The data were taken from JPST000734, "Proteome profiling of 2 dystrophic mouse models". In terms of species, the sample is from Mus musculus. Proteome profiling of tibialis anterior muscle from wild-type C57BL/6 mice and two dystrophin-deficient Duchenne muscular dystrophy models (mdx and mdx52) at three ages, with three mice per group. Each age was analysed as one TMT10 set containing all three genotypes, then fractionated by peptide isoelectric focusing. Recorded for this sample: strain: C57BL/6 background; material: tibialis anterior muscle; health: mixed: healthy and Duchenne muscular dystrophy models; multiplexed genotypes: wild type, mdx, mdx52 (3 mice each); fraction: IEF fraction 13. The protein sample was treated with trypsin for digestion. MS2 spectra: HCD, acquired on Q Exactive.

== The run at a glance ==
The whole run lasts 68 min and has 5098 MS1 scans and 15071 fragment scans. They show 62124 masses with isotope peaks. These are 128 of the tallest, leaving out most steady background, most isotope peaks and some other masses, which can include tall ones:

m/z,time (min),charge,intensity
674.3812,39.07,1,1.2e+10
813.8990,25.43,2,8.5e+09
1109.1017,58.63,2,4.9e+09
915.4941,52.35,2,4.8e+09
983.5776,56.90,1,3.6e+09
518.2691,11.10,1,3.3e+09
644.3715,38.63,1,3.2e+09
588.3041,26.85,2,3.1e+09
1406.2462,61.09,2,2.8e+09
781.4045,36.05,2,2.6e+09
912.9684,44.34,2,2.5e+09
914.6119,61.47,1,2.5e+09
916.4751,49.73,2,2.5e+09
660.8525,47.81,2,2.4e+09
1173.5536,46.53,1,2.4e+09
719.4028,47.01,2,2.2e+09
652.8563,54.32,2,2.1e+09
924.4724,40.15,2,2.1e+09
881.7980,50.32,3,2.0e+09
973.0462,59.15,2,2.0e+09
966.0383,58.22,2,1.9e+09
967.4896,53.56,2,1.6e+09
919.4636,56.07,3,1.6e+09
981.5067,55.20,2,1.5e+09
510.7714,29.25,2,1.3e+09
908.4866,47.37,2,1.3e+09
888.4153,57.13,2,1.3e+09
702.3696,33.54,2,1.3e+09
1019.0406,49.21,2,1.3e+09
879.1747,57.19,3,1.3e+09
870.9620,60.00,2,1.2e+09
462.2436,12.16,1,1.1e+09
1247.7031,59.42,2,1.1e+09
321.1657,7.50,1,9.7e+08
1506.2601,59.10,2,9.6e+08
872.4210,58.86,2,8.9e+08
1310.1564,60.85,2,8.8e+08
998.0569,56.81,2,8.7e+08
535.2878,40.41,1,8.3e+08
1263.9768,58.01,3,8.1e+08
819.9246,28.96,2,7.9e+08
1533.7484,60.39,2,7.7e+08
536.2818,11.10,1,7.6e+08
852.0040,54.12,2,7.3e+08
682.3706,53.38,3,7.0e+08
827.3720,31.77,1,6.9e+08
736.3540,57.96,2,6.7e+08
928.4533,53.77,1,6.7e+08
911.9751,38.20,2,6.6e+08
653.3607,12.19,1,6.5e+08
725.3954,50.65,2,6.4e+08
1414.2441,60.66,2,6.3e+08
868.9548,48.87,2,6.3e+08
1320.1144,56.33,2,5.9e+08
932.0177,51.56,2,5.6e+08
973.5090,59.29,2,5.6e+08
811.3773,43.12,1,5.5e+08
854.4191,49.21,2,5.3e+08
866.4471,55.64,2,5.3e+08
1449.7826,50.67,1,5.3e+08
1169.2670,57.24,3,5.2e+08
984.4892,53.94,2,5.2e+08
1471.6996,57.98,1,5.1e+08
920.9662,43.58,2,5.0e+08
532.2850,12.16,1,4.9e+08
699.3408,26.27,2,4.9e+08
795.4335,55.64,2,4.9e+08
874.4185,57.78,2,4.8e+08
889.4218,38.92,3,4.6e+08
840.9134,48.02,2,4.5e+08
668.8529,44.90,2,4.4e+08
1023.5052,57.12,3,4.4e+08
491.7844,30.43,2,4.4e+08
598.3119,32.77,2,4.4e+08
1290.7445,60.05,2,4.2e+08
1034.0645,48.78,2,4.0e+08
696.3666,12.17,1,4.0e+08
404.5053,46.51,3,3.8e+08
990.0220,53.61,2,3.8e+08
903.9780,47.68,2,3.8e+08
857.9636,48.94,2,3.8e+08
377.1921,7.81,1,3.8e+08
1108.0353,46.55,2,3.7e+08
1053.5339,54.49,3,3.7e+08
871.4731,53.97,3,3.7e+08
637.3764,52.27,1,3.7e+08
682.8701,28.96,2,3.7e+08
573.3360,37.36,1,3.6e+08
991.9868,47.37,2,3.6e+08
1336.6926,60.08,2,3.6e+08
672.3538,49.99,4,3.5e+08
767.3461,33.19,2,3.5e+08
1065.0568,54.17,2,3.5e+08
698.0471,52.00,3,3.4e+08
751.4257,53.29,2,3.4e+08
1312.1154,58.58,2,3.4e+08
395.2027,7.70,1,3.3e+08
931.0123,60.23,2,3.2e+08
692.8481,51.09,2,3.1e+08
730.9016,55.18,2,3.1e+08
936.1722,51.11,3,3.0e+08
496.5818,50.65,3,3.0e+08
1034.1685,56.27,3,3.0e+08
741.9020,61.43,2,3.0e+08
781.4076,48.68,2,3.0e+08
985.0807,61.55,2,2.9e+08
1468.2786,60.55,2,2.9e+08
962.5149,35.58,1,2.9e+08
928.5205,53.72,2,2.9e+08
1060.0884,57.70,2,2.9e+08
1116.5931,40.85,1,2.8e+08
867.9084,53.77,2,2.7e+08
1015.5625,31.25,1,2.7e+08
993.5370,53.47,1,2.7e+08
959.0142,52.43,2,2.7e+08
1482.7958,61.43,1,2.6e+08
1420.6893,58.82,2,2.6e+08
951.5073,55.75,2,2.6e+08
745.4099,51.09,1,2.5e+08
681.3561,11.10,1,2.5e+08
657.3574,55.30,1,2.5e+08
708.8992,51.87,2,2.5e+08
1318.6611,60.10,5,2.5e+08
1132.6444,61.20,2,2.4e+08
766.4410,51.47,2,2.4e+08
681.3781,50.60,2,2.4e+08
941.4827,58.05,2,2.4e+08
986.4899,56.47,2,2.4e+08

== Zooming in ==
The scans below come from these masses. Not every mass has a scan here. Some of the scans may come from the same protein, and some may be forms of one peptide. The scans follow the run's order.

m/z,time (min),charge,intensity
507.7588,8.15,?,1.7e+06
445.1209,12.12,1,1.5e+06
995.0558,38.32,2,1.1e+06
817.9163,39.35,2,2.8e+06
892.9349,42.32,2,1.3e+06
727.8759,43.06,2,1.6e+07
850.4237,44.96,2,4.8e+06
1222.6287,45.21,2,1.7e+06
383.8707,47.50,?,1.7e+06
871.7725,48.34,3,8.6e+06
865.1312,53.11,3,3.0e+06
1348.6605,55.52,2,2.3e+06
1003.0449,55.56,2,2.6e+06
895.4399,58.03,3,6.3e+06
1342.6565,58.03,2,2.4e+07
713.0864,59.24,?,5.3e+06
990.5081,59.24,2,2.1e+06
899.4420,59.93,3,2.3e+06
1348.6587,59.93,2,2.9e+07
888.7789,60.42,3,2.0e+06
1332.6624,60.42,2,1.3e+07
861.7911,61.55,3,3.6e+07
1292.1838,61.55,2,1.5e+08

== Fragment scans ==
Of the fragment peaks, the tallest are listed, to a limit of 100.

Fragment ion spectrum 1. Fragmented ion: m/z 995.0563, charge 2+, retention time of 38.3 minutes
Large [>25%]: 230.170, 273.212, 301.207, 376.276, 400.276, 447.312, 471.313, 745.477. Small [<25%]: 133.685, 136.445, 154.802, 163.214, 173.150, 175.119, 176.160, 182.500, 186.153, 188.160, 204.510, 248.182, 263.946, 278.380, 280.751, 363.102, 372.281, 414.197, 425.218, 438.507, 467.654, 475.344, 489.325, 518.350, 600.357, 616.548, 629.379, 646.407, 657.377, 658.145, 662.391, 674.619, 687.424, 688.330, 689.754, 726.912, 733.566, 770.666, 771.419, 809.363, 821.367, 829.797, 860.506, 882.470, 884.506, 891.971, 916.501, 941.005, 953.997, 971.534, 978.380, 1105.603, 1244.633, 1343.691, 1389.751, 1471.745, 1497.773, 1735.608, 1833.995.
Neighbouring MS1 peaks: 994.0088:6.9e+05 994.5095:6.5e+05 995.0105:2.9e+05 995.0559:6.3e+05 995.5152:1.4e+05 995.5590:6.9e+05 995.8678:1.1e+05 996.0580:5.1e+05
Candidate: [TMT6plex]-AVAQ[Deamidated]GNLSSADVQAAK[TMT6plex]
Estimated confidence: very high, 99%
Lower-ranked matches: none
Peaks accounted for: 230.170 -> whole tag; 376.276 -> y1; 301.207 -> b1; 400.276 -> b2; 471.313 -> b3; 273.212 -> a1; 447.312 -> y2; 745.477 -> y5; 518.350 -> y3; 646.407 -> y4; 1244.633 -> b11; 771.419 -> b6; 372.281 -> a2; 884.506 -> b7; 1105.603 -> y9; 600.357 -> b4; 629.379 -> y4-NH3; 1343.691 -> b12; 860.506 -> y6; 971.534 -> b8; 657.377 -> b5; 1389.751 -> y12; 414.197 -> internal Q[Deamidated]GNL

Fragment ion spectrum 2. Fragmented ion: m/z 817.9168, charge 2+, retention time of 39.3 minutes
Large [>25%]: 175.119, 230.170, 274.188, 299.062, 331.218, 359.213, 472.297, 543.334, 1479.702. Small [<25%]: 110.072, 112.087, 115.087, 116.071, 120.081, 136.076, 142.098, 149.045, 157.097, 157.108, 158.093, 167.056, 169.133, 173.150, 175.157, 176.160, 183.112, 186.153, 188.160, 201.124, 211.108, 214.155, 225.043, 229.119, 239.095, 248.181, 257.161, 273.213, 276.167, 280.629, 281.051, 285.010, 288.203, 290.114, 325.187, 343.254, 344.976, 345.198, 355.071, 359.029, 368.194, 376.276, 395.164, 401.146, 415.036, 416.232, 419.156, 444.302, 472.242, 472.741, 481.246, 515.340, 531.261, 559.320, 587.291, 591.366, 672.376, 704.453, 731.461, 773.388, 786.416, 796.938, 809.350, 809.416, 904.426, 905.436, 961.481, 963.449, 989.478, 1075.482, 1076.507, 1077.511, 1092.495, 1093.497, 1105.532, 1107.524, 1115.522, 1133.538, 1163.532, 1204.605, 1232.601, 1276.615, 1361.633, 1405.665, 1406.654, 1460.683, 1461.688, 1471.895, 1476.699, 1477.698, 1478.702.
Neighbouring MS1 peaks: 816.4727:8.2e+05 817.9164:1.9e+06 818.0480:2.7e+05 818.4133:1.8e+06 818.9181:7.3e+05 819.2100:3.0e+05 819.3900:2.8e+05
Candidate: [TMT6plex]-ELAED[Dehydrated]GYSGVEVR
Estimated confidence: high, 85%
Lower-ranked matches: anything else (very low, 15%)
Peaks accounted for: 230.170 -> whole tag; 274.188 -> y2; 359.213 -> b1; 175.119 -> y1; 331.218 -> a1; 543.334 -> b3; 472.297 -> b2; 158.093 -> y1-NH3; 1133.538 -> b9; 1276.615 -> y12; 1163.532 -> y11; 672.376 -> b4; 257.161 -> y2-NH3; 961.481 -> a7; 444.302 -> a2; 1361.633 -> b11; 963.449 -> y9; 989.478 -> b7; 1232.601 -> b10; 112.087 -> imm(R-NH3); 1115.522 -> b9-H2O; 1077.511 -> b8 iso1; 559.320 -> y5; 136.076 -> imm(Y); 1093.497 -> y10 iso1; 1092.495 -> y10; 1076.507 -> b8; 201.124 -> internal VE-CO; 1204.605 -> a10; 515.340 -> a3; 157.108 -> y1-H2O; 229.119 -> internal VE; 809.416 -> y7; 1105.532 -> a9; 211.108 -> internal VE-H2O; 157.097 -> internal GV

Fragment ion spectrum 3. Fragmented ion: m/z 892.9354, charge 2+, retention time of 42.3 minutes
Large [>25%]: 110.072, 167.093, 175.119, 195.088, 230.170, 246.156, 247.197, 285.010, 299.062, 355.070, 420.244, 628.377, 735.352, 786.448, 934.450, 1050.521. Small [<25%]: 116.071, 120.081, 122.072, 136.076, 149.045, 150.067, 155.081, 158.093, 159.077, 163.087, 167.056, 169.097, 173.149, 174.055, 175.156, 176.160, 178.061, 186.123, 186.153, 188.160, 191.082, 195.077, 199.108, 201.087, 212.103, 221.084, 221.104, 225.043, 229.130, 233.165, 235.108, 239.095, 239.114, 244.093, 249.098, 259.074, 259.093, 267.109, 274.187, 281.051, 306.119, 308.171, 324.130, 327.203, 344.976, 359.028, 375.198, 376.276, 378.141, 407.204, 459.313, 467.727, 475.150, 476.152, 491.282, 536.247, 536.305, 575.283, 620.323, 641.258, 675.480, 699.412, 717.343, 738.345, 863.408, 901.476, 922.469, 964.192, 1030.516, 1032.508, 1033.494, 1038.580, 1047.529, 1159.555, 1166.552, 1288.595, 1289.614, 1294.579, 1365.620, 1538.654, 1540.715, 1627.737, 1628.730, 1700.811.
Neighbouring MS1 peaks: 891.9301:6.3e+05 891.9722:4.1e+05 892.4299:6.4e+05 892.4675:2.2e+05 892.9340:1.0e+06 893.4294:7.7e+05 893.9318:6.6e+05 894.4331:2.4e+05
Candidate: [TMT6plex]-W[Trp->Kynurenin]AEDQALYAEEAR
Estimated confidence: high, 90%
Lower-ranked matches: none
Peaks accounted for: 175.119 -> y1; 246.156 -> y2; 230.170 -> whole tag; 735.352 -> b4; 420.244 -> b1; 1050.521 -> y9; 934.450 -> b6; 158.093 -> y1-NH3; 375.198 -> y3; 620.323 -> b3; 491.282 -> b2; 1047.529 -> b7; 136.076 -> imm(Y); 863.408 -> b5; 229.130 -> y2-NH3; 1030.516 -> b7-NH3; 575.283 -> y5; 1365.620 -> y12; 1033.494 -> y9-NH3; 738.345 -> y6; 717.343 -> b4-H2O; 1032.508 -> y9-H2O; 1294.579 -> y11; 922.469 -> y8

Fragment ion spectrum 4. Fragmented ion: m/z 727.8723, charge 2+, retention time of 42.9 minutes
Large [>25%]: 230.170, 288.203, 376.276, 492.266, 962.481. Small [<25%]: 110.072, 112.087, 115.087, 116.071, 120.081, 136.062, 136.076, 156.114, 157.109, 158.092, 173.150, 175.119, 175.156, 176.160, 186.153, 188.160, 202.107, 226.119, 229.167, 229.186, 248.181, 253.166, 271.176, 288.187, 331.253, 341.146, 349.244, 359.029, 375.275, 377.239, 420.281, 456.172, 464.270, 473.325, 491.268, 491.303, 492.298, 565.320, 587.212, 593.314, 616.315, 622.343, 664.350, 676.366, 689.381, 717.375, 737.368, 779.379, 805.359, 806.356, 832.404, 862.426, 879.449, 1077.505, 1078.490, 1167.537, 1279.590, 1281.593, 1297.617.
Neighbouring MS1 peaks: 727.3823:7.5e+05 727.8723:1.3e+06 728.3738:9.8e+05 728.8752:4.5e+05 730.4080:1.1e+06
Candidate: [TMT6plex]-FSEADVSSDLR
Estimated confidence: very high, 99%
Lower-ranked matches: none
Peaks accounted for: 230.170 -> whole tag; 288.203 -> y2; 175.119 -> y1; 377.239 -> b1; 349.244 -> a1; 779.379 -> b5; 593.314 -> b3; 1167.537 -> b9; 271.176 -> y2-NH3; 158.092 -> y1-NH3; 676.366 -> y6; 120.081 -> imm(F); 112.087 -> imm(R-NH3); 862.426 -> y8; 464.270 -> b2; 664.350 -> b4; 157.109 -> y1-H2O; 565.320 -> a3

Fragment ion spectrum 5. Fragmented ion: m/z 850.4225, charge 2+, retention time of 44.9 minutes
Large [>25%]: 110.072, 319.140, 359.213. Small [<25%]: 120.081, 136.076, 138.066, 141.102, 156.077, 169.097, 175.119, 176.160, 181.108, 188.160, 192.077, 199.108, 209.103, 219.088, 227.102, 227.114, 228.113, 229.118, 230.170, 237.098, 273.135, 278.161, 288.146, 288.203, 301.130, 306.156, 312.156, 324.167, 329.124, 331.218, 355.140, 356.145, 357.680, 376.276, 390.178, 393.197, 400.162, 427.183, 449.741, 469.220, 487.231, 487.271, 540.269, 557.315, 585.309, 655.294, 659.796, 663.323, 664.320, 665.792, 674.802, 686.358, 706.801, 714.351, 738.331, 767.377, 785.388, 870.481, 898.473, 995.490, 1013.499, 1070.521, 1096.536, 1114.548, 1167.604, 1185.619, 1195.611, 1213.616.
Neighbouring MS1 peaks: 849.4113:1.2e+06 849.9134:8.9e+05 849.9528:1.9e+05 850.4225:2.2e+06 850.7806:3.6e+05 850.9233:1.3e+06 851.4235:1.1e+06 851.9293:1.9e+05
Candidate: [TMT6plex]-EPEEALDTVPAHY
Estimated confidence: very high, 99%
Lower-ranked matches: none
Peaks accounted for: 110.072 -> imm(H); 319.140 -> y2; 359.213 -> b1; 230.170 -> whole tag; 1013.499 -> b7; 785.388 -> b5; 301.130 -> y2-H2O; 714.351 -> b4; 487.231 -> y4; 331.218 -> a1; 306.156 -> internal PAH; 1096.536 -> b8-H2O; 898.473 -> b6; 209.103 -> internal AH; 1114.548 -> b8; 585.309 -> b3; 356.145 -> internal PEE; 469.220 -> y4-H2O; 390.178 -> y3; 427.183 -> internal PEEA; 1213.616 -> b9; 1195.611 -> b9-H2O; 655.294 -> internal PEEALD; 181.108 -> internal AH-CO; 227.102 -> internal PE; 686.358 -> a4; 229.118 -> internal LD; 141.102 -> internal PA-CO; 136.076 -> imm(Y); 199.108 -> internal PE-CO; 169.097 -> internal PA; 995.490 -> b7-H2O; 1185.619 -> a9; 540.269 -> internal PEEAL; 557.315 -> a3; 767.377 -> b5-H2O; 870.481 -> a6

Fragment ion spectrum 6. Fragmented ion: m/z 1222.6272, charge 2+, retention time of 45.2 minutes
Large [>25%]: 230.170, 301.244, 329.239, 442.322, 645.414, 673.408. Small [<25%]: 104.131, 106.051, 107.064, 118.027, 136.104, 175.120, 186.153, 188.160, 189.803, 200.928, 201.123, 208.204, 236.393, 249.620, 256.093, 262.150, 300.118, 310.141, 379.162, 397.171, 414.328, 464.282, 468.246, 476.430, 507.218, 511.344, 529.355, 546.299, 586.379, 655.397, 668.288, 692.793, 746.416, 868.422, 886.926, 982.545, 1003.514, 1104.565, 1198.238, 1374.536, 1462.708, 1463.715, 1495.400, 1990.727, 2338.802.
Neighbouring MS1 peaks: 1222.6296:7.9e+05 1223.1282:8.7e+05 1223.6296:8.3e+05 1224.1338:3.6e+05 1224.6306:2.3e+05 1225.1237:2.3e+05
Candidate: [TMT6plex]-VISGSPPDSVGDTGAEVTANVSR
Estimated confidence: very high, 99%
Lower-ranked matches: none
Peaks accounted for: 230.170 -> whole tag; 329.239 -> b1; 301.244 -> a1; 673.408 -> b5; 442.322 -> b2; 645.414 -> a5; 1104.565 -> y11; 586.379 -> b4; 529.355 -> b3; 1003.514 -> y10; 655.397 -> b5-H2O; 1462.708 -> y15; 982.545 -> b8; 310.141 -> internal PPD; 746.416 -> y7; 414.328 -> a2; 546.299 -> y5; 397.171 -> internal SPPD; 262.150 -> y2; 201.123 -> internal IS; 511.344 -> b3-H2O; 300.118 -> internal PDS; 175.120 -> y1

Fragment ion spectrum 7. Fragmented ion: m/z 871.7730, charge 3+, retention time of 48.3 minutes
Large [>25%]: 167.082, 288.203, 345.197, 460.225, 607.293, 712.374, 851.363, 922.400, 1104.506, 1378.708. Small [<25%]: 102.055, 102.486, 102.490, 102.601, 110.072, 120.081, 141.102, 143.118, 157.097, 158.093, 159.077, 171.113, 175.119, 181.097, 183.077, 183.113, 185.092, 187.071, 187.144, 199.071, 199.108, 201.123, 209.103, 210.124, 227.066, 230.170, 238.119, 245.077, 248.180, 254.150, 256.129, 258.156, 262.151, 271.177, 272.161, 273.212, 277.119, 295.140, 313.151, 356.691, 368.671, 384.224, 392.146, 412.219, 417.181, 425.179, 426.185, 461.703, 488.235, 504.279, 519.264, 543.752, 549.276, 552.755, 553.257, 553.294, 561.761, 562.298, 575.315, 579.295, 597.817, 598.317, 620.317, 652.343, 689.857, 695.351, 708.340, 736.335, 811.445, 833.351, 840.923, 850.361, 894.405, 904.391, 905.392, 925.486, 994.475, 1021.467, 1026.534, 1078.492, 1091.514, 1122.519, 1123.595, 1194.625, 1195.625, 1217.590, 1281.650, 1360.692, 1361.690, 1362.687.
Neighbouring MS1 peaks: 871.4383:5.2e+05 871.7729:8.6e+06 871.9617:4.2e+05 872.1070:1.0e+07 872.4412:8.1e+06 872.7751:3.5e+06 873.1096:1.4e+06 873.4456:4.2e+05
Candidate: [TMT6plex]-N[Deamidated]DFEDAVTIPSAPTNVHASEIR
Estimated confidence: very high, 99%
Lower-ranked matches: none
Peaks accounted for: 851.363 -> b5; 922.400 -> b6; 607.293 -> b3; 288.203 -> y2; 345.197 -> b1; 460.225 -> b2; 1104.506 -> b8-H2O; 1378.708 -> y13; 712.374 -> y6; 167.082 -> internal PS-H2O; 736.335 -> b4; 1123.595 -> y10; 183.113 -> internal VT-H2O; 238.119 -> internal PSA-H2O; 575.315 -> y5; 175.119 -> y1; 1021.467 -> b7; 254.150 -> internal AVT-H2O; 201.123 -> internal VT; 230.170 -> whole tag; 120.081 -> imm(F); 562.298 -> y10^2; 185.092 -> internal PS; 1122.519 -> b8; 313.151 -> internal PTN; 504.279 -> y4; 143.118 -> internal AV-CO; 811.445 -> y7; 245.077 -> internal ED; 102.055 -> imm(E); 110.072 -> imm(H); 833.351 -> b5-H2O; 157.097 -> internal PS-CO; 227.066 -> internal ED-H2O; 295.140 -> internal PTN-H2O; 925.486 -> y8; 1026.534 -> y9; 209.103 -> internal HA; 256.129 -> internal PSA; 708.340 -> a4; 412.219 -> internal PTNV; 356.691 -> y6^2; 171.113 -> internal AV; 1281.650 -> y12; 181.097 -> internal PT-H2O; 272.161 -> internal AVT; 392.146 -> internal DFE; 1217.590 -> b9-H2O; 159.077 -> internal SA; 894.405 -> a6; 905.392 -> b6-H2O iso1; 1362.687 -> y13-NH3 iso1; 1361.690 -> y13-NH3; 598.317 -> y11^2 iso1; 620.317 -> internal PTNVHA; 904.391 -> b6-H2O; 689.857 -> y13^2; 187.071 -> internal DA; 1195.625 -> y11 iso1; 271.177 -> y2-NH3; 1194.625 -> y11; 579.295 -> a3; 425.179 -> internal HASE; 277.119 -> internal FE; 597.817 -> y11^2; 695.351 -> y6-NH3; 1360.692 -> y13-H2O; 158.093 -> y1-NH3; 549.276 -> internal PTNVH; 553.294 -> y10-H2O^2; 199.108 -> internal PT

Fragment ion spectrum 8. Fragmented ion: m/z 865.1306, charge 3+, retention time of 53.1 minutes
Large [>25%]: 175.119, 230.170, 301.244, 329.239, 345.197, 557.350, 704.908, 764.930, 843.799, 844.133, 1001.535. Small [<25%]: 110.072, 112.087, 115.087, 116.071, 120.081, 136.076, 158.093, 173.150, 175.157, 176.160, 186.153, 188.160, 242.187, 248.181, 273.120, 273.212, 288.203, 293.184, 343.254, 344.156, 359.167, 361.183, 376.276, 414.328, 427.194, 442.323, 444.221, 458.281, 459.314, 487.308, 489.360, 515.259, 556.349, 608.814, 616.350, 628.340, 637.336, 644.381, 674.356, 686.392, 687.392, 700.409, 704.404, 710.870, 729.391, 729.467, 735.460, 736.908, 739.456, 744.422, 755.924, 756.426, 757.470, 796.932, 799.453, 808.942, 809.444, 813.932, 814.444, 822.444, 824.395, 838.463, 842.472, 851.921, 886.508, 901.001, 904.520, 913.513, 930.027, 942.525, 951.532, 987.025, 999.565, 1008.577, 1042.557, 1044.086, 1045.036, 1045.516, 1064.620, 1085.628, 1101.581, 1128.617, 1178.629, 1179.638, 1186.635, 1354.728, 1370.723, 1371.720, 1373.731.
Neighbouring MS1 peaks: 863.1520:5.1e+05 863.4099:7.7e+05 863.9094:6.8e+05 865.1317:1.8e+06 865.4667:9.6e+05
Candidate: [TMT6plex]-VIDSLEDEK[TMT6plex]EALTLAM[Oxidation]ADR
Estimated confidence: very high, 99%
Lower-ranked matches: none
Peaks accounted for: 230.170 -> whole tag; 175.119 -> y1; 557.350 -> b3; 764.930 -> y12-CH4SO^2; 844.133 -> precursor-CH4SO^3 iso1; 329.239 -> b1; 1001.535 -> b7; 843.799 -> precursor-CH4SO^3; 301.244 -> a1; 442.323 -> b2; 886.508 -> b6; 644.381 -> b4; 158.093 -> y1-NH3; 757.470 -> b5; 913.513 -> y9-CH4SO; 796.932 -> y12^2; 809.444 -> b10^2 iso1; 951.532 -> b13^2; 901.001 -> b12^2; 942.525 -> b13-H2O^2; 361.183 -> y3; 112.087 -> imm(R-NH3); 729.391 -> y7-CH4SO; 808.942 -> b10^2; 1042.557 -> y10-CH4SO; 729.467 -> a5; 744.422 -> b9^2; 515.259 -> y5-CH4SO; 273.120 -> y2-NH3; 444.221 -> y4-CH4SO; 687.392 -> internal EK[TMT6plex]EA; 842.472 -> y8-CH4SO; 616.350 -> internal EK[TMT6plex]E; 414.328 -> a2; 628.340 -> y6-CH4SO; 344.156 -> y3-NH3; 739.456 -> b5-H2O; 999.565 -> b14-NH3^2

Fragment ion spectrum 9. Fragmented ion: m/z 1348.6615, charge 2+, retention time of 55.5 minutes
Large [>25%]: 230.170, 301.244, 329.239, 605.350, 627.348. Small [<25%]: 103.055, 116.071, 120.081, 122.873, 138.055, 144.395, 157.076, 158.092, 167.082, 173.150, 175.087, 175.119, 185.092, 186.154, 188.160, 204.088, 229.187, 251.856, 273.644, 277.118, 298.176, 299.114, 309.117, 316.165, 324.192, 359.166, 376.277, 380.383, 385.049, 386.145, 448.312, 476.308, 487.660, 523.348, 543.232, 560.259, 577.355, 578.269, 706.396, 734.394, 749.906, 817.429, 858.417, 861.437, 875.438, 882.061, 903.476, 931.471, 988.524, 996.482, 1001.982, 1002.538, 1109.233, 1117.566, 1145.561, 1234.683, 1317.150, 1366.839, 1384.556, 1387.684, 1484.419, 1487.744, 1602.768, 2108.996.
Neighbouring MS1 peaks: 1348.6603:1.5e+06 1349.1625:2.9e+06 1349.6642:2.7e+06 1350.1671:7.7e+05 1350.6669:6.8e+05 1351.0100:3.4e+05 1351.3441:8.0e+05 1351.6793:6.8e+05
Candidate: [TMT6plex]-VFEEM[Oxidation]NVDLQEELPSLW[Oxidation]NSR
Estimated confidence: moderate, 75%
Lower-ranked matches: anything else (very low, 25%)
Peaks accounted for: 230.170 -> whole tag; 329.239 -> b1; 301.244 -> a1; 605.350 -> b3; 560.259 -> y4-H2O; 476.308 -> b2; 875.438 -> y7; 734.394 -> b4; 175.119 -> y1; 931.471 -> b6-CH4SO; 988.524 -> y8; 1487.744 -> y12; 577.355 -> a3; 120.081 -> imm(F); 578.269 -> y4; 706.396 -> a4; 817.429 -> b5-CH4SO; 448.312 -> a2; 158.092 -> y1-NH3; 167.082 -> internal PS-H2O; 1117.566 -> y9; 298.176 -> internal LPS; 1602.768 -> y13; 858.417 -> y7-NH3; 277.118 -> internal FE; 359.166 -> y3-NH3; 185.092 -> internal PS; 316.165 -> internal LW[Oxidation]

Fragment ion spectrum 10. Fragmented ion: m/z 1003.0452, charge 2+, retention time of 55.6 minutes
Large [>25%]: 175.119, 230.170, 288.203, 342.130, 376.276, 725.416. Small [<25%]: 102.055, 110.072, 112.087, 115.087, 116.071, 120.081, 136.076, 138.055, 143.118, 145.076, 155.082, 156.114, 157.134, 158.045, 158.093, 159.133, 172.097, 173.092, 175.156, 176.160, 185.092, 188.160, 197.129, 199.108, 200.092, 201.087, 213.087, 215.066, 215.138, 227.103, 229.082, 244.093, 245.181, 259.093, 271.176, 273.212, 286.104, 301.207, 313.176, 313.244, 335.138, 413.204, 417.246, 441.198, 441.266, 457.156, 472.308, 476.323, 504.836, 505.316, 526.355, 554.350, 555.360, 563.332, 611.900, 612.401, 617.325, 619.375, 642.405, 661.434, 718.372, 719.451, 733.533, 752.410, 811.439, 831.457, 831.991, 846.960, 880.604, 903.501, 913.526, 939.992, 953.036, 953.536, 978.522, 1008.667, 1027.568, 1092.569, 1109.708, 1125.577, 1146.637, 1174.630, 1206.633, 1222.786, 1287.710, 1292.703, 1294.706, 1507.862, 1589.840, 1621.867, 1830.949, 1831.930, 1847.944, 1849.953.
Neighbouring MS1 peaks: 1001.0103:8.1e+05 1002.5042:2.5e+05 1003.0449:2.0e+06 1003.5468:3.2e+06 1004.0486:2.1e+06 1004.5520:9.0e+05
Candidate: [TMT6plex]-VLAGDK[Succinyl]NFITAEELR
Estimated confidence: high, 85%
Lower-ranked matches: anything else (very low, 15%)
Peaks accounted for: 230.170 -> whole tag; 175.119 -> y1; 288.203 -> y2; 417.246 -> y3; 158.093 -> y1-NH3; 120.081 -> imm(F); 718.372 -> y6; 271.176 -> y2-NH3; 1027.568 -> b7; 112.087 -> imm(R-NH3); 617.325 -> y5; 1092.569 -> y9; 831.457 -> y7; 1174.630 -> b8; 978.522 -> y8; 913.526 -> b6; 1287.710 -> b9; 102.055 -> imm(E); 1146.637 -> a8; 244.093 -> internal AGD

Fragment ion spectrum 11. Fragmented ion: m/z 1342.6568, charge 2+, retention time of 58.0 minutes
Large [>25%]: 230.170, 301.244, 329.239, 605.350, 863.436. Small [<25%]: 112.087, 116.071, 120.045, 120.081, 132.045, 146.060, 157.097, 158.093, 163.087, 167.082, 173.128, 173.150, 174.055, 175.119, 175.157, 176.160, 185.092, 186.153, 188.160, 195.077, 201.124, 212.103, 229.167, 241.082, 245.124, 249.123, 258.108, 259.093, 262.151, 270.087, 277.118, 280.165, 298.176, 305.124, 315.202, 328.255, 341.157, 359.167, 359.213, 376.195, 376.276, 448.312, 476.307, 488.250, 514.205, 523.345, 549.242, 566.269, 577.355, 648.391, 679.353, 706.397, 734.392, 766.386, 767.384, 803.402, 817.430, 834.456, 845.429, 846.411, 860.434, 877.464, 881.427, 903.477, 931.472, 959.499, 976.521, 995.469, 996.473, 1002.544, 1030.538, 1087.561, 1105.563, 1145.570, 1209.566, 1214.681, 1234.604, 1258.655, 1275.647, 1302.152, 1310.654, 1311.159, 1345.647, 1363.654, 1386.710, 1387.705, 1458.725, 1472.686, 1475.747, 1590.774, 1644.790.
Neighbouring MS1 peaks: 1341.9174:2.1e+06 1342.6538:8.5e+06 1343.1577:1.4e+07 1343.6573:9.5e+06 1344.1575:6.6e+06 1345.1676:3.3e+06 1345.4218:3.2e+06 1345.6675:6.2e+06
Candidate: [TMT6plex]-VFEEM[Oxidation]NVDLQEELPSLW[Trp->Kynurenin]NSR
Estimated confidence: high, 90%
Lower-ranked matches: none
Peaks accounted for: 230.170 -> whole tag; 329.239 -> b1; 301.244 -> a1; 605.350 -> b3; 863.436 -> y7; 476.307 -> b2; 734.392 -> b4; 549.242 -> y4-NH3; 175.119 -> y1; 976.521 -> y8; 1145.570 -> b8-CH4SO; 577.355 -> a3; 931.472 -> b6-CH4SO; 448.312 -> a2; 706.397 -> a4; 1475.747 -> y12; 1311.159 -> precursor-CH4SO^2 iso1; 817.430 -> b5-CH4SO; 846.411 -> y7-NH3; 262.151 -> y2; 120.081 -> imm(F); 1030.538 -> b7-CH4SO; 167.082 -> internal PS-H2O; 566.269 -> y4; 359.167 -> y3-NH3; 158.093 -> y1-NH3; 1105.563 -> y9; 376.195 -> y3; 280.165 -> internal LPS-H2O; 488.250 -> internal PSLW[Trp->Kynurenin]; 185.092 -> internal PS; 1234.604 -> y10; 241.082 -> internal EE-H2O; 679.353 -> y5; 1310.654 -> precursor-CH4SO^2; 1258.655 -> b9-CH4SO; 298.176 -> internal LPS; 245.124 -> y2-NH3; 201.124 -> internal SL; 112.087 -> imm(R-NH3); 1387.705 -> b10-CH4SO iso1; 277.118 -> internal FE; 157.097 -> internal PS-CO; 249.123 -> internal FE-CO; 1590.774 -> y13; 1644.790 -> b12-CH4SO; 845.429 -> y14^2; 259.093 -> internal EE; 959.499 -> y8-NH3; 173.128 -> internal SL-CO; 996.473 -> b6 iso1; 1345.647 -> y11-NH3; 1209.566 -> b8; 305.124 -> internal W[Trp->Kynurenin]N; 1386.710 -> b10-CH4SO; 1458.725 -> y12-NH3; 1087.561 -> y9-H2O; 766.386 -> y6; 881.427 -> b5; 258.108 -> internal QE; 995.469 -> b6

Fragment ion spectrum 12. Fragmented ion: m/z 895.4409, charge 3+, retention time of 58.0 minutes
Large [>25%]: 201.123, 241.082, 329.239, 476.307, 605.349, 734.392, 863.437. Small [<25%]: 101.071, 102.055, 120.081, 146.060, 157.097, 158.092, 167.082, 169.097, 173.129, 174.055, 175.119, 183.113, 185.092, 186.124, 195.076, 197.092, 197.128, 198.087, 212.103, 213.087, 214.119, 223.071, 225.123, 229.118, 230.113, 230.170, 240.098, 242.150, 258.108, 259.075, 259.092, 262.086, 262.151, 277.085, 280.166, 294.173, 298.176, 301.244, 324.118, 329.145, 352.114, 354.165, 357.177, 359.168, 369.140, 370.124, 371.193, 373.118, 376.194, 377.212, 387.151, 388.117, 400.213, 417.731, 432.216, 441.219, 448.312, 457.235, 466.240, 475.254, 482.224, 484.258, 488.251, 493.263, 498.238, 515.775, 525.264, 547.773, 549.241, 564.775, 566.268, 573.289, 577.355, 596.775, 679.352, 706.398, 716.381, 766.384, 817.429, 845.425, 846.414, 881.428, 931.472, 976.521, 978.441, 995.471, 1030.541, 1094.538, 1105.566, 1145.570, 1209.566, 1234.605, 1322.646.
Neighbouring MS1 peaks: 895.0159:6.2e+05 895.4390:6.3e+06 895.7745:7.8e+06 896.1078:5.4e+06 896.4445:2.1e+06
Same neutral mass as scan 11, at another charge and at about the same time. Recurring here: that scan's y4, y5, y6, y7, y8, y9, y10 and y14^2.
Candidate: [TMT6plex]-VFEEM[Oxidation]NVDLQEELPSLW[Trp->Kynurenin]NSR
Estimated confidence: high, 90%
Lower-ranked matches: none
Peaks accounted for: 863.437 -> y7; 605.349 -> b3; 734.392 -> b4; 241.082 -> internal EE-H2O; 476.307 -> b2; 201.123 -> internal SL; 329.239 -> b1; 258.108 -> internal QE; 881.428 -> b5; 566.268 -> y4; 995.471 -> b6; 230.170 -> whole tag; 766.384 -> y6; 549.241 -> y4-NH3; 376.194 -> y3; 240.098 -> internal QE-H2O; 369.140 -> internal QEE-H2O; 167.082 -> internal PS-H2O; 1209.566 -> b8; 242.150 -> internal LQ; 259.092 -> internal EE; 229.118 -> internal DL; 175.119 -> y1; 387.151 -> internal QEE; 976.521 -> y8; 679.352 -> y5; 262.151 -> y2; 185.092 -> internal PS; 301.244 -> a1; 931.472 -> b6-CH4SO; 262.086 -> internal M[Oxidation]N; 186.124 -> internal NV-CO; 102.055 -> imm(E); 1145.570 -> b8-CH4SO; 214.119 -> internal NV; 101.071 -> imm(Q); 817.429 -> b5-CH4SO; 277.085 -> internal EM[Oxidation]; 846.414 -> y7-NH3; 157.097 -> internal PS-CO; 1094.538 -> b7; 706.398 -> a4; 845.425 -> y14^2; 716.381 -> b4-H2O; 280.166 -> internal LPS-H2O; 577.355 -> a3; 259.075 -> internal EM[Oxidation]-H2O; 329.145 -> internal NVD; 1105.566 -> y9; 488.251 -> internal PSLW[Trp->Kynurenin]; 357.177 -> internal DLQ; 183.113 -> internal SL-H2O; 1030.541 -> b7-CH4SO; 230.113 -> internal QE-CO; 448.312 -> a2; 158.092 -> y1-NH3; 120.081 -> imm(F); 359.168 -> y3-NH3; 978.441 -> b6-NH3; 371.193 -> internal LQE; 298.176 -> internal LPS; 1234.605 -> y10; 1322.646 -> b9; 173.129 -> internal SL-CO

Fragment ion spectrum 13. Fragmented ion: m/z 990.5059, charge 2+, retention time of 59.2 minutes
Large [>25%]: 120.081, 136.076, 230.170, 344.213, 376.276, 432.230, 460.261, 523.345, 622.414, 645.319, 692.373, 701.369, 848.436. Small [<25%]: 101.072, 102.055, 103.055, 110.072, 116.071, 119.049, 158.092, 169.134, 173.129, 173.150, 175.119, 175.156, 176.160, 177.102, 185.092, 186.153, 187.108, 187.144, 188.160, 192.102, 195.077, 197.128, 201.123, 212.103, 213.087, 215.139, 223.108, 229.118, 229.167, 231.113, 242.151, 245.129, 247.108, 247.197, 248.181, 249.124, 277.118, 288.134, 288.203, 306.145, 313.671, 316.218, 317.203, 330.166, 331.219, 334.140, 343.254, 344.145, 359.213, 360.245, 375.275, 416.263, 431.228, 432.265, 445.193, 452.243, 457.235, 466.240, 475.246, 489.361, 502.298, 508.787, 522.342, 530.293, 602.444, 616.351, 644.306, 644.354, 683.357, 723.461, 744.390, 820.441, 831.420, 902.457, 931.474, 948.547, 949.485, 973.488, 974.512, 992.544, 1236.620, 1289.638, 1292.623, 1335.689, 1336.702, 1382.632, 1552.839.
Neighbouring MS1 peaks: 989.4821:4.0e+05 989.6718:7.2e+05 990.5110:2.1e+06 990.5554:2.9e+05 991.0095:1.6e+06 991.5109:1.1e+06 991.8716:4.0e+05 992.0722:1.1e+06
Candidate: [TMT6plex]-NWDVSAALSDFEQLR
Estimated confidence: very high, 99%
Lower-ranked matches: none
Peaks accounted for: 230.170 -> whole tag; 120.081 -> imm(F); 645.319 -> b3; 692.373 -> y5; 344.213 -> b1; 175.119 -> y1; 101.072 -> imm(Q); 158.092 -> y1-NH3; 316.218 -> a1; 502.298 -> a2; 416.263 -> y3; 744.390 -> b4; 973.488 -> b7; 902.457 -> b6; 831.420 -> b5; 530.293 -> b2; 288.203 -> y2; 1236.620 -> y11; 1335.689 -> y12; 102.055 -> imm(E)

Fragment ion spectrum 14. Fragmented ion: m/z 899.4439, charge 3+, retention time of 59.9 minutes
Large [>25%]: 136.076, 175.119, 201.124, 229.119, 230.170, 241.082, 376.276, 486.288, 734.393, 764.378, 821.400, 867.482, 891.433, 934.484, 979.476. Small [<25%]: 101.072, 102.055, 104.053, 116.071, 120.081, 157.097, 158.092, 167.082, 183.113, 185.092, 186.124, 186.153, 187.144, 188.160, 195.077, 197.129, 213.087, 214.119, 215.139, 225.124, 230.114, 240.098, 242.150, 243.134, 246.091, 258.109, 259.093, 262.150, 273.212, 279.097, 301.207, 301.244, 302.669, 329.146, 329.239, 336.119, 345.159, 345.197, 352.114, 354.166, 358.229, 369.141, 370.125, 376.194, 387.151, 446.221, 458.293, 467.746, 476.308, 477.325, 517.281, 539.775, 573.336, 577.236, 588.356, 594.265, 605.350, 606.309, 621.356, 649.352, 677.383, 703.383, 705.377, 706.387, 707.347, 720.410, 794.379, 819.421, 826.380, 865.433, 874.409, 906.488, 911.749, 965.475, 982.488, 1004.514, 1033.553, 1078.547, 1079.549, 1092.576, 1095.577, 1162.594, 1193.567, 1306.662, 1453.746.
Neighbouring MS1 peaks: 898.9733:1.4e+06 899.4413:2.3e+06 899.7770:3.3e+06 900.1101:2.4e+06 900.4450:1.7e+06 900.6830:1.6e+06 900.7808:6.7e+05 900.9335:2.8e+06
Compared with scan 12, this peptide measures about 12.01 Da heavier. The peaks in common include scan 12's b1, b2, b3, b4, y1, y2 and y3.
Candidate: [TMT6plex]-VFEEMNVDLQEELPSLW[Dioxidation]NSR
Estimated confidence: high, 90%
Lower-ranked matches: none
Peaks accounted for: 891.433 -> y7; 230.170 -> whole tag; 734.393 -> b4; 175.119 -> y1; 979.476 -> b6; 605.350 -> b3; 865.433 -> b5; 577.236 -> y4-NH3; 1193.567 -> b8; 104.053 -> imm(M); 329.239 -> b1; 794.379 -> y6; 446.221 -> y7^2; 369.141 -> internal QEE-H2O; 102.055 -> imm(E); 476.308 -> b2; 707.347 -> y5; 1004.514 -> y8; 120.081 -> imm(F); 387.151 -> internal QEE; 158.092 -> y1-NH3; 594.265 -> y4; 101.072 -> imm(Q); 458.293 -> b2-H2O; 376.194 -> y3; 301.244 -> a1; 1079.549 -> b7 iso1; 1078.547 -> b7; 874.409 -> y7-NH3; 329.146 -> internal NVD; 262.150 -> y2; 1306.662 -> b9; 345.159 -> internal MNV

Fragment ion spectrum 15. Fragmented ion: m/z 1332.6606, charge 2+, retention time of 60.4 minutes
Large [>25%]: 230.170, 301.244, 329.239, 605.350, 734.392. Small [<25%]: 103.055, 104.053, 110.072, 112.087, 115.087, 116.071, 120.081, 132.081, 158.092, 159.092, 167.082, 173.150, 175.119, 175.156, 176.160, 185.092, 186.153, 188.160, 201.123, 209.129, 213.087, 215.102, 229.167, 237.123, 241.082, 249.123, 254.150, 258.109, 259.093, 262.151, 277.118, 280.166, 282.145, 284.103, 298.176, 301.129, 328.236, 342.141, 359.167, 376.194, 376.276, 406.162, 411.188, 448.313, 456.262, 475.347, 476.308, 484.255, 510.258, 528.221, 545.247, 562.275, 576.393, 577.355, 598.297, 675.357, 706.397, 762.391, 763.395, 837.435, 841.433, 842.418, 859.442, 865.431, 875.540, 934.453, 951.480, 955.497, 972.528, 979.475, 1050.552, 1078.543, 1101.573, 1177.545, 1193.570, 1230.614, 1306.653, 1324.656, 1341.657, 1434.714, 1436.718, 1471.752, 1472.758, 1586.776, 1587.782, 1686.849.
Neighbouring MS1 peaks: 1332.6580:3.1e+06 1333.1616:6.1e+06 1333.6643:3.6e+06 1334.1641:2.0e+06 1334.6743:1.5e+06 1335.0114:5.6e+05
Against scan 14, this peptide measures about 32.00 Da lighter. Shared peaks include scan 14's b5, b6, b7, b8, b9, y1, y2 and y3. Moved by the same mass: scan 14's y4 to 562.275, y5 to 675.357, y6 to 762.391, y7 to 859.442, y8 to 972.528.
Candidate: [TMT6plex]-VFEEMNVDLQEELPSLWNSR
Estimated confidence: very high, 99%
Lower-ranked matches: none
Peaks accounted for: 230.170 -> whole tag; 329.239 -> b1; 301.244 -> a1; 605.350 -> b3; 734.392 -> b4; 859.442 -> y7; 476.308 -> b2; 979.475 -> b6; 1193.570 -> b8; 175.119 -> y1; 865.431 -> b5; 972.528 -> y8; 577.355 -> a3; 706.397 -> a4; 1472.758 -> y12 iso1; 1471.752 -> y12; 120.081 -> imm(F); 562.275 -> y4; 1078.543 -> b7; 376.194 -> y3; 280.166 -> internal LPS-H2O; 448.313 -> a2; 167.082 -> internal PS-H2O; 262.151 -> y2; 158.092 -> y1-NH3; 1101.573 -> y9; 359.167 -> y3-NH3; 842.418 -> y7-NH3; 1587.782 -> y13 iso1; 298.176 -> internal LPS; 675.357 -> y5; 185.092 -> internal PS; 277.118 -> internal FE; 1230.614 -> y10; 159.092 -> imm(W); 837.435 -> a5; 951.480 -> a6; 1586.776 -> y13; 241.082 -> internal EE-H2O; 484.255 -> internal PSLW; 1306.653 -> b9; 249.123 -> internal FE-CO; 112.087 -> imm(R-NH3); 545.247 -> y4-NH3; 258.109 -> internal QE; 201.123 -> internal SL; 1050.552 -> a7; 406.162 -> internal FEE; 598.297 -> internal PSLWN; 1434.714 -> b10; 301.129 -> internal WN; 762.391 -> y6; 955.497 -> y8-NH3; 841.433 -> y7-H2O; 259.093 -> internal EE; 104.053 -> imm(M); 215.102 -> internal VD

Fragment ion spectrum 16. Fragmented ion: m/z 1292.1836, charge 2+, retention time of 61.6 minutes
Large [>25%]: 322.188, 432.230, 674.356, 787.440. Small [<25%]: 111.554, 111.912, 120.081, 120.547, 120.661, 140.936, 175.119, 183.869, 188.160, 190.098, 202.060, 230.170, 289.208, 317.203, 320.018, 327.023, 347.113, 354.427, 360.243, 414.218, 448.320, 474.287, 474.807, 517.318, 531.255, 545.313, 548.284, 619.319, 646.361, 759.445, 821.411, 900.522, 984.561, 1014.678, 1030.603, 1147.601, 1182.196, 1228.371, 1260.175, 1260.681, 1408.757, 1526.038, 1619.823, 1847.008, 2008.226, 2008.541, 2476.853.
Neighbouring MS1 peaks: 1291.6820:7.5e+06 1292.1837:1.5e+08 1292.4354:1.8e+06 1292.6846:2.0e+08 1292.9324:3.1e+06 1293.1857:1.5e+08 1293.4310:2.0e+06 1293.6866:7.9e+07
Candidate: [TMT6plex]-SDIEILM[Oxidation]EFLLNVTTAPEFR
Estimated confidence: very high, 99%
Lower-ranked matches: none
Peaks accounted for: 432.230 -> b2; 674.356 -> b4; 322.188 -> y2; 787.440 -> b5; 545.313 -> b3; 230.170 -> whole tag; 175.119 -> y1; 646.361 -> a4; 900.522 -> b6; 759.445 -> a5; 317.203 -> b1; 120.081 -> imm(F); 548.284 -> y4; 531.255 -> y4-NH3; 619.319 -> y5; 414.218 -> b2-H2O; 821.411 -> y7; 289.208 -> a1; 517.318 -> a3; 1147.601 -> y10

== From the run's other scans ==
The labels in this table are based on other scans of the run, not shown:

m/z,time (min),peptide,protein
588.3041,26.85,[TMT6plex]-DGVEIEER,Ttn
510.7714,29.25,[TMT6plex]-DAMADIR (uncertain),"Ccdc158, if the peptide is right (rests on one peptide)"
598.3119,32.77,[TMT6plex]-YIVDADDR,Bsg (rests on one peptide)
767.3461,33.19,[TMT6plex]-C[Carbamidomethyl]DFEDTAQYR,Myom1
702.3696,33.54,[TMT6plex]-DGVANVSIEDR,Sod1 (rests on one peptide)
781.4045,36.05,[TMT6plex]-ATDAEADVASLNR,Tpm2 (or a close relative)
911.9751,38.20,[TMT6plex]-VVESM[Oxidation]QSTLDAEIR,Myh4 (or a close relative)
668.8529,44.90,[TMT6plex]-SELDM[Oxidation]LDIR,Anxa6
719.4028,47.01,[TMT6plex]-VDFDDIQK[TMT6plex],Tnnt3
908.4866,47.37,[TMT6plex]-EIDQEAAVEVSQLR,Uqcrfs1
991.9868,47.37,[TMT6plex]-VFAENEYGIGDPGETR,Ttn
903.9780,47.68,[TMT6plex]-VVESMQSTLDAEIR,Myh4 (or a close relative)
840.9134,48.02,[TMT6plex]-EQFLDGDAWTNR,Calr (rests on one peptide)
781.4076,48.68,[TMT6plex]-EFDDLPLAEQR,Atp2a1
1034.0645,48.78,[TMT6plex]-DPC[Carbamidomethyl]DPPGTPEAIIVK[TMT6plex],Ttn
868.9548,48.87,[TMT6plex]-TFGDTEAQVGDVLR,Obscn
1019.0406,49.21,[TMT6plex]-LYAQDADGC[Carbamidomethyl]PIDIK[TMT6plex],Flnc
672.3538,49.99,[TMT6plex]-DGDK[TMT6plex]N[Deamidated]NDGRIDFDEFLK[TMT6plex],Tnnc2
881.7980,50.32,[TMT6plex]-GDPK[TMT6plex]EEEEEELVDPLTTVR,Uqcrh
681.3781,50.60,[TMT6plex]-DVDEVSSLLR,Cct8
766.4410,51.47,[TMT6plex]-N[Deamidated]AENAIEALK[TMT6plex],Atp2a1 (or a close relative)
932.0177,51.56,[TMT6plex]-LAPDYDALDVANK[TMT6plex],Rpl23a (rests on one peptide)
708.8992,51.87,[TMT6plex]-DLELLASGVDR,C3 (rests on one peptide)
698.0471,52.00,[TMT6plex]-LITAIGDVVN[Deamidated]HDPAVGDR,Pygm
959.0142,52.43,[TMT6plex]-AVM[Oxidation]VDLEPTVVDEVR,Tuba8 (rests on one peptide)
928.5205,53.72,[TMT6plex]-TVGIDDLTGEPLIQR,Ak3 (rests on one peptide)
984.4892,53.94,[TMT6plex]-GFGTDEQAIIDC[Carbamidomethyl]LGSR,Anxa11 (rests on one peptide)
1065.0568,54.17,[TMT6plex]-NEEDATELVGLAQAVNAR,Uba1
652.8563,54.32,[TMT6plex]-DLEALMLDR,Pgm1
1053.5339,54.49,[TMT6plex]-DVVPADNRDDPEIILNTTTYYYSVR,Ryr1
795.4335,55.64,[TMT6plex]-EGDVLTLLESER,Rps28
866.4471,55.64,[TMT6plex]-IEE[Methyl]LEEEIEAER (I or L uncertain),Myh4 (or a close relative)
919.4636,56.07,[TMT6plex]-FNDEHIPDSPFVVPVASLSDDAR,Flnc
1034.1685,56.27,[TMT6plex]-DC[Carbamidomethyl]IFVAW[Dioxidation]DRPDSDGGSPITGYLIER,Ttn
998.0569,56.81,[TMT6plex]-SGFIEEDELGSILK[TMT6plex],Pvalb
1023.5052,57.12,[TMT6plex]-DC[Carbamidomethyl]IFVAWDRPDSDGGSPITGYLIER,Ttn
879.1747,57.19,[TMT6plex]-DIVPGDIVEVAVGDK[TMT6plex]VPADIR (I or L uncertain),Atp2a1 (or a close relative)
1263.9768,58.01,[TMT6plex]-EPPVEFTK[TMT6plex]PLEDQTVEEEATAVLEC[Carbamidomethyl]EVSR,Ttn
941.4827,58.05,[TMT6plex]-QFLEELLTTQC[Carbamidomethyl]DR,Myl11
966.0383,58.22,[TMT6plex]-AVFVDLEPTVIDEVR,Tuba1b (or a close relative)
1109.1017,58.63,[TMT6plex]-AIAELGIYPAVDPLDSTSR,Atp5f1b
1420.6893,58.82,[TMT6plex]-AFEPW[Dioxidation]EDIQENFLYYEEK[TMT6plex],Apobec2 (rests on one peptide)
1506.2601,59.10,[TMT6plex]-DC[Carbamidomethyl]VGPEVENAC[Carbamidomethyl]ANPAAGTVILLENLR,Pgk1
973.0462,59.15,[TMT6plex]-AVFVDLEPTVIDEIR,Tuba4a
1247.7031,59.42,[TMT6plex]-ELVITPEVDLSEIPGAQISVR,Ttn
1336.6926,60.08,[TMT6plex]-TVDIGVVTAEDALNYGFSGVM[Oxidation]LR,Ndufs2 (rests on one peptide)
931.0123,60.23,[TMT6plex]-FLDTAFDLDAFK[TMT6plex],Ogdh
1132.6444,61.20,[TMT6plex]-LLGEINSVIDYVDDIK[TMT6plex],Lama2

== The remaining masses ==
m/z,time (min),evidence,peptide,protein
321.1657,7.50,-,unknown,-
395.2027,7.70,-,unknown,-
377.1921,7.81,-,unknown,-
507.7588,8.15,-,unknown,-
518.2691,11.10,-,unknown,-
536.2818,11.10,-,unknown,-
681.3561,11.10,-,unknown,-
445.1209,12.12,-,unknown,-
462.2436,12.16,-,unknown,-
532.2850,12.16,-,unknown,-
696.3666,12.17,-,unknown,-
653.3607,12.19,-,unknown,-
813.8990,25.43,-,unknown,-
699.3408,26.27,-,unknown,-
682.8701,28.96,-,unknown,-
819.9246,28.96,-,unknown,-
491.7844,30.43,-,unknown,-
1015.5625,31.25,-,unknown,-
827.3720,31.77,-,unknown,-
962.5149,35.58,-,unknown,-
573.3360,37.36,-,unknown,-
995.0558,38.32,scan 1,[TMT6plex]-AVAQ[Deamidated]GNLSSADVQAAK[TMT6plex],Uqcrc2
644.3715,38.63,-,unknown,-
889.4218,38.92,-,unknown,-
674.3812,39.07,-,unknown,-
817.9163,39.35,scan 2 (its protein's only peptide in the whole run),[TMT6plex]-ELAED[Dehydrated]GYSGVEVR,Rps3 (rests on one peptide)
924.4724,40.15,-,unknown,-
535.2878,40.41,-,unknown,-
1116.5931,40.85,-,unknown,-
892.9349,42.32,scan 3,[TMT6plex]-W[Trp->Kynurenin]AEDQALYAEEAR,Synm
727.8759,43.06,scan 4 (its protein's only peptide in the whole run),[TMT6plex]-FSEADVSSDLR,Hpf1 (rests on one peptide)
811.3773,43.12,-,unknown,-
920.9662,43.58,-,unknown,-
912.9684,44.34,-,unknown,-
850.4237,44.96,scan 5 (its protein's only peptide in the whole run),[TMT6plex]-EPEEALDTVPAHY,Pfkfb1 (rests on one peptide)
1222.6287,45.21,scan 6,[TMT6plex]-VISGSPPDSVGDTGAEVTANVSR,Synm
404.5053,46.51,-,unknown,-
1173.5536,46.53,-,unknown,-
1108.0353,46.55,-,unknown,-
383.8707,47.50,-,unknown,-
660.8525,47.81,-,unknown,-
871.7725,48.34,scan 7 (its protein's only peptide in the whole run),[TMT6plex]-N[Deamidated]DFEDAVTIPSAPTNVHASEIR,Myom3 (rests on one peptide)
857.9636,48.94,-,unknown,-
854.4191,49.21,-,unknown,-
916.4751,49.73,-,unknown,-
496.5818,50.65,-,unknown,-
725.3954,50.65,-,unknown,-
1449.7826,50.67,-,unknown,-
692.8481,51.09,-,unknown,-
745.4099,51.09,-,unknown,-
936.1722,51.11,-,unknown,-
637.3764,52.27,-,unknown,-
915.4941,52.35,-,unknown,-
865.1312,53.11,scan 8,[TMT6plex]-VIDSLEDEK[TMT6plex]EALTLAM[Oxidation]ADR,Synm
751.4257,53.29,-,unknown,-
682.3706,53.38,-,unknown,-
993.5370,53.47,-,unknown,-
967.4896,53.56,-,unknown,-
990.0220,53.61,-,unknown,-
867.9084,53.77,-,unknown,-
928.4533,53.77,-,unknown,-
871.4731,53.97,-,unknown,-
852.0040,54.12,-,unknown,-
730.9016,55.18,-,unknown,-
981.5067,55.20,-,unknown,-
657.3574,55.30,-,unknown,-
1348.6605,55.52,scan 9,[TMT6plex]-VFEEM[Oxidation]NVDLQEELPSLW[Oxidation]NSR (uncertain),"Bin1, if the peptide is right"
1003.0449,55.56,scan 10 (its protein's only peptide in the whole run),[TMT6plex]-VLAGDK[Succinyl]NFITAEELR,Actn4 (rests on one peptide)
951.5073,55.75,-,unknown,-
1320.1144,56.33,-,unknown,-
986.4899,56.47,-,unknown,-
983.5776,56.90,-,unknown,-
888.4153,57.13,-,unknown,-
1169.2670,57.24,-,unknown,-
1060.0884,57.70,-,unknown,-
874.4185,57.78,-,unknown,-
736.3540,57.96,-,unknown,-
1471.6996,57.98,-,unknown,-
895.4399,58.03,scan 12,[TMT6plex]-VFEEM[Oxidation]NVDLQEELPSLW[Trp->Kynurenin]NSR,Bin1
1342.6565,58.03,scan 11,[TMT6plex]-VFEEM[Oxidation]NVDLQEELPSLW[Trp->Kynurenin]NSR,Bin1
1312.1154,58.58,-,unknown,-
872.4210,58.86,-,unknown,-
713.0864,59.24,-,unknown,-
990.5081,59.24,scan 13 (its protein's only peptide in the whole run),[TMT6plex]-NWDVSAALSDFEQLR,Otud7b (rests on one peptide)
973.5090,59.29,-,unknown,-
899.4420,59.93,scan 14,[TMT6plex]-VFEEMNVDLQEELPSLW[Dioxidation]NSR,Bin1
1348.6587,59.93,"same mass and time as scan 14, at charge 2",[TMT6plex]-VFEEMNVDLQEELPSLW[Dioxidation]NSR,Bin1
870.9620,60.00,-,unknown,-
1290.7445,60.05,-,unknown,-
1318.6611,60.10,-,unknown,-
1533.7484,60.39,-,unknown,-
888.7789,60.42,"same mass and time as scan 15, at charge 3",[TMT6plex]-VFEEMNVDLQEELPSLWNSR,Bin1
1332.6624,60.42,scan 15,[TMT6plex]-VFEEMNVDLQEELPSLWNSR,Bin1
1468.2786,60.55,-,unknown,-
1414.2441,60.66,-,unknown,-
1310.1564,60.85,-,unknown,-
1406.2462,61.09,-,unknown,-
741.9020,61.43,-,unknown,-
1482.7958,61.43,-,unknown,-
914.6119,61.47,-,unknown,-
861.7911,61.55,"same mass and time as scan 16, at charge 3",[TMT6plex]-SDIEILM[Oxidation]EFLLNVTTAPEFR,Uqcrc2
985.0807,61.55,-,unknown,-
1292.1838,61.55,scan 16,[TMT6plex]-SDIEILM[Oxidation]EFLLNVTTAPEFR,Uqcrc2

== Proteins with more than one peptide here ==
- Scans 1 and 16: 2 peptides of Cytochrome b-c1 complex subunit 2, mitochondrial (Uqcrc2, Q9DB77). These scans cover residues 128-147 and 360-375 of its 453 residues.
- Scans 3, 6 and 8: 3 peptides of Synemin (Synm, Q70IV5). These scans cover residues 53-65, 272-290 and 1367-1389 of its 1561 residues.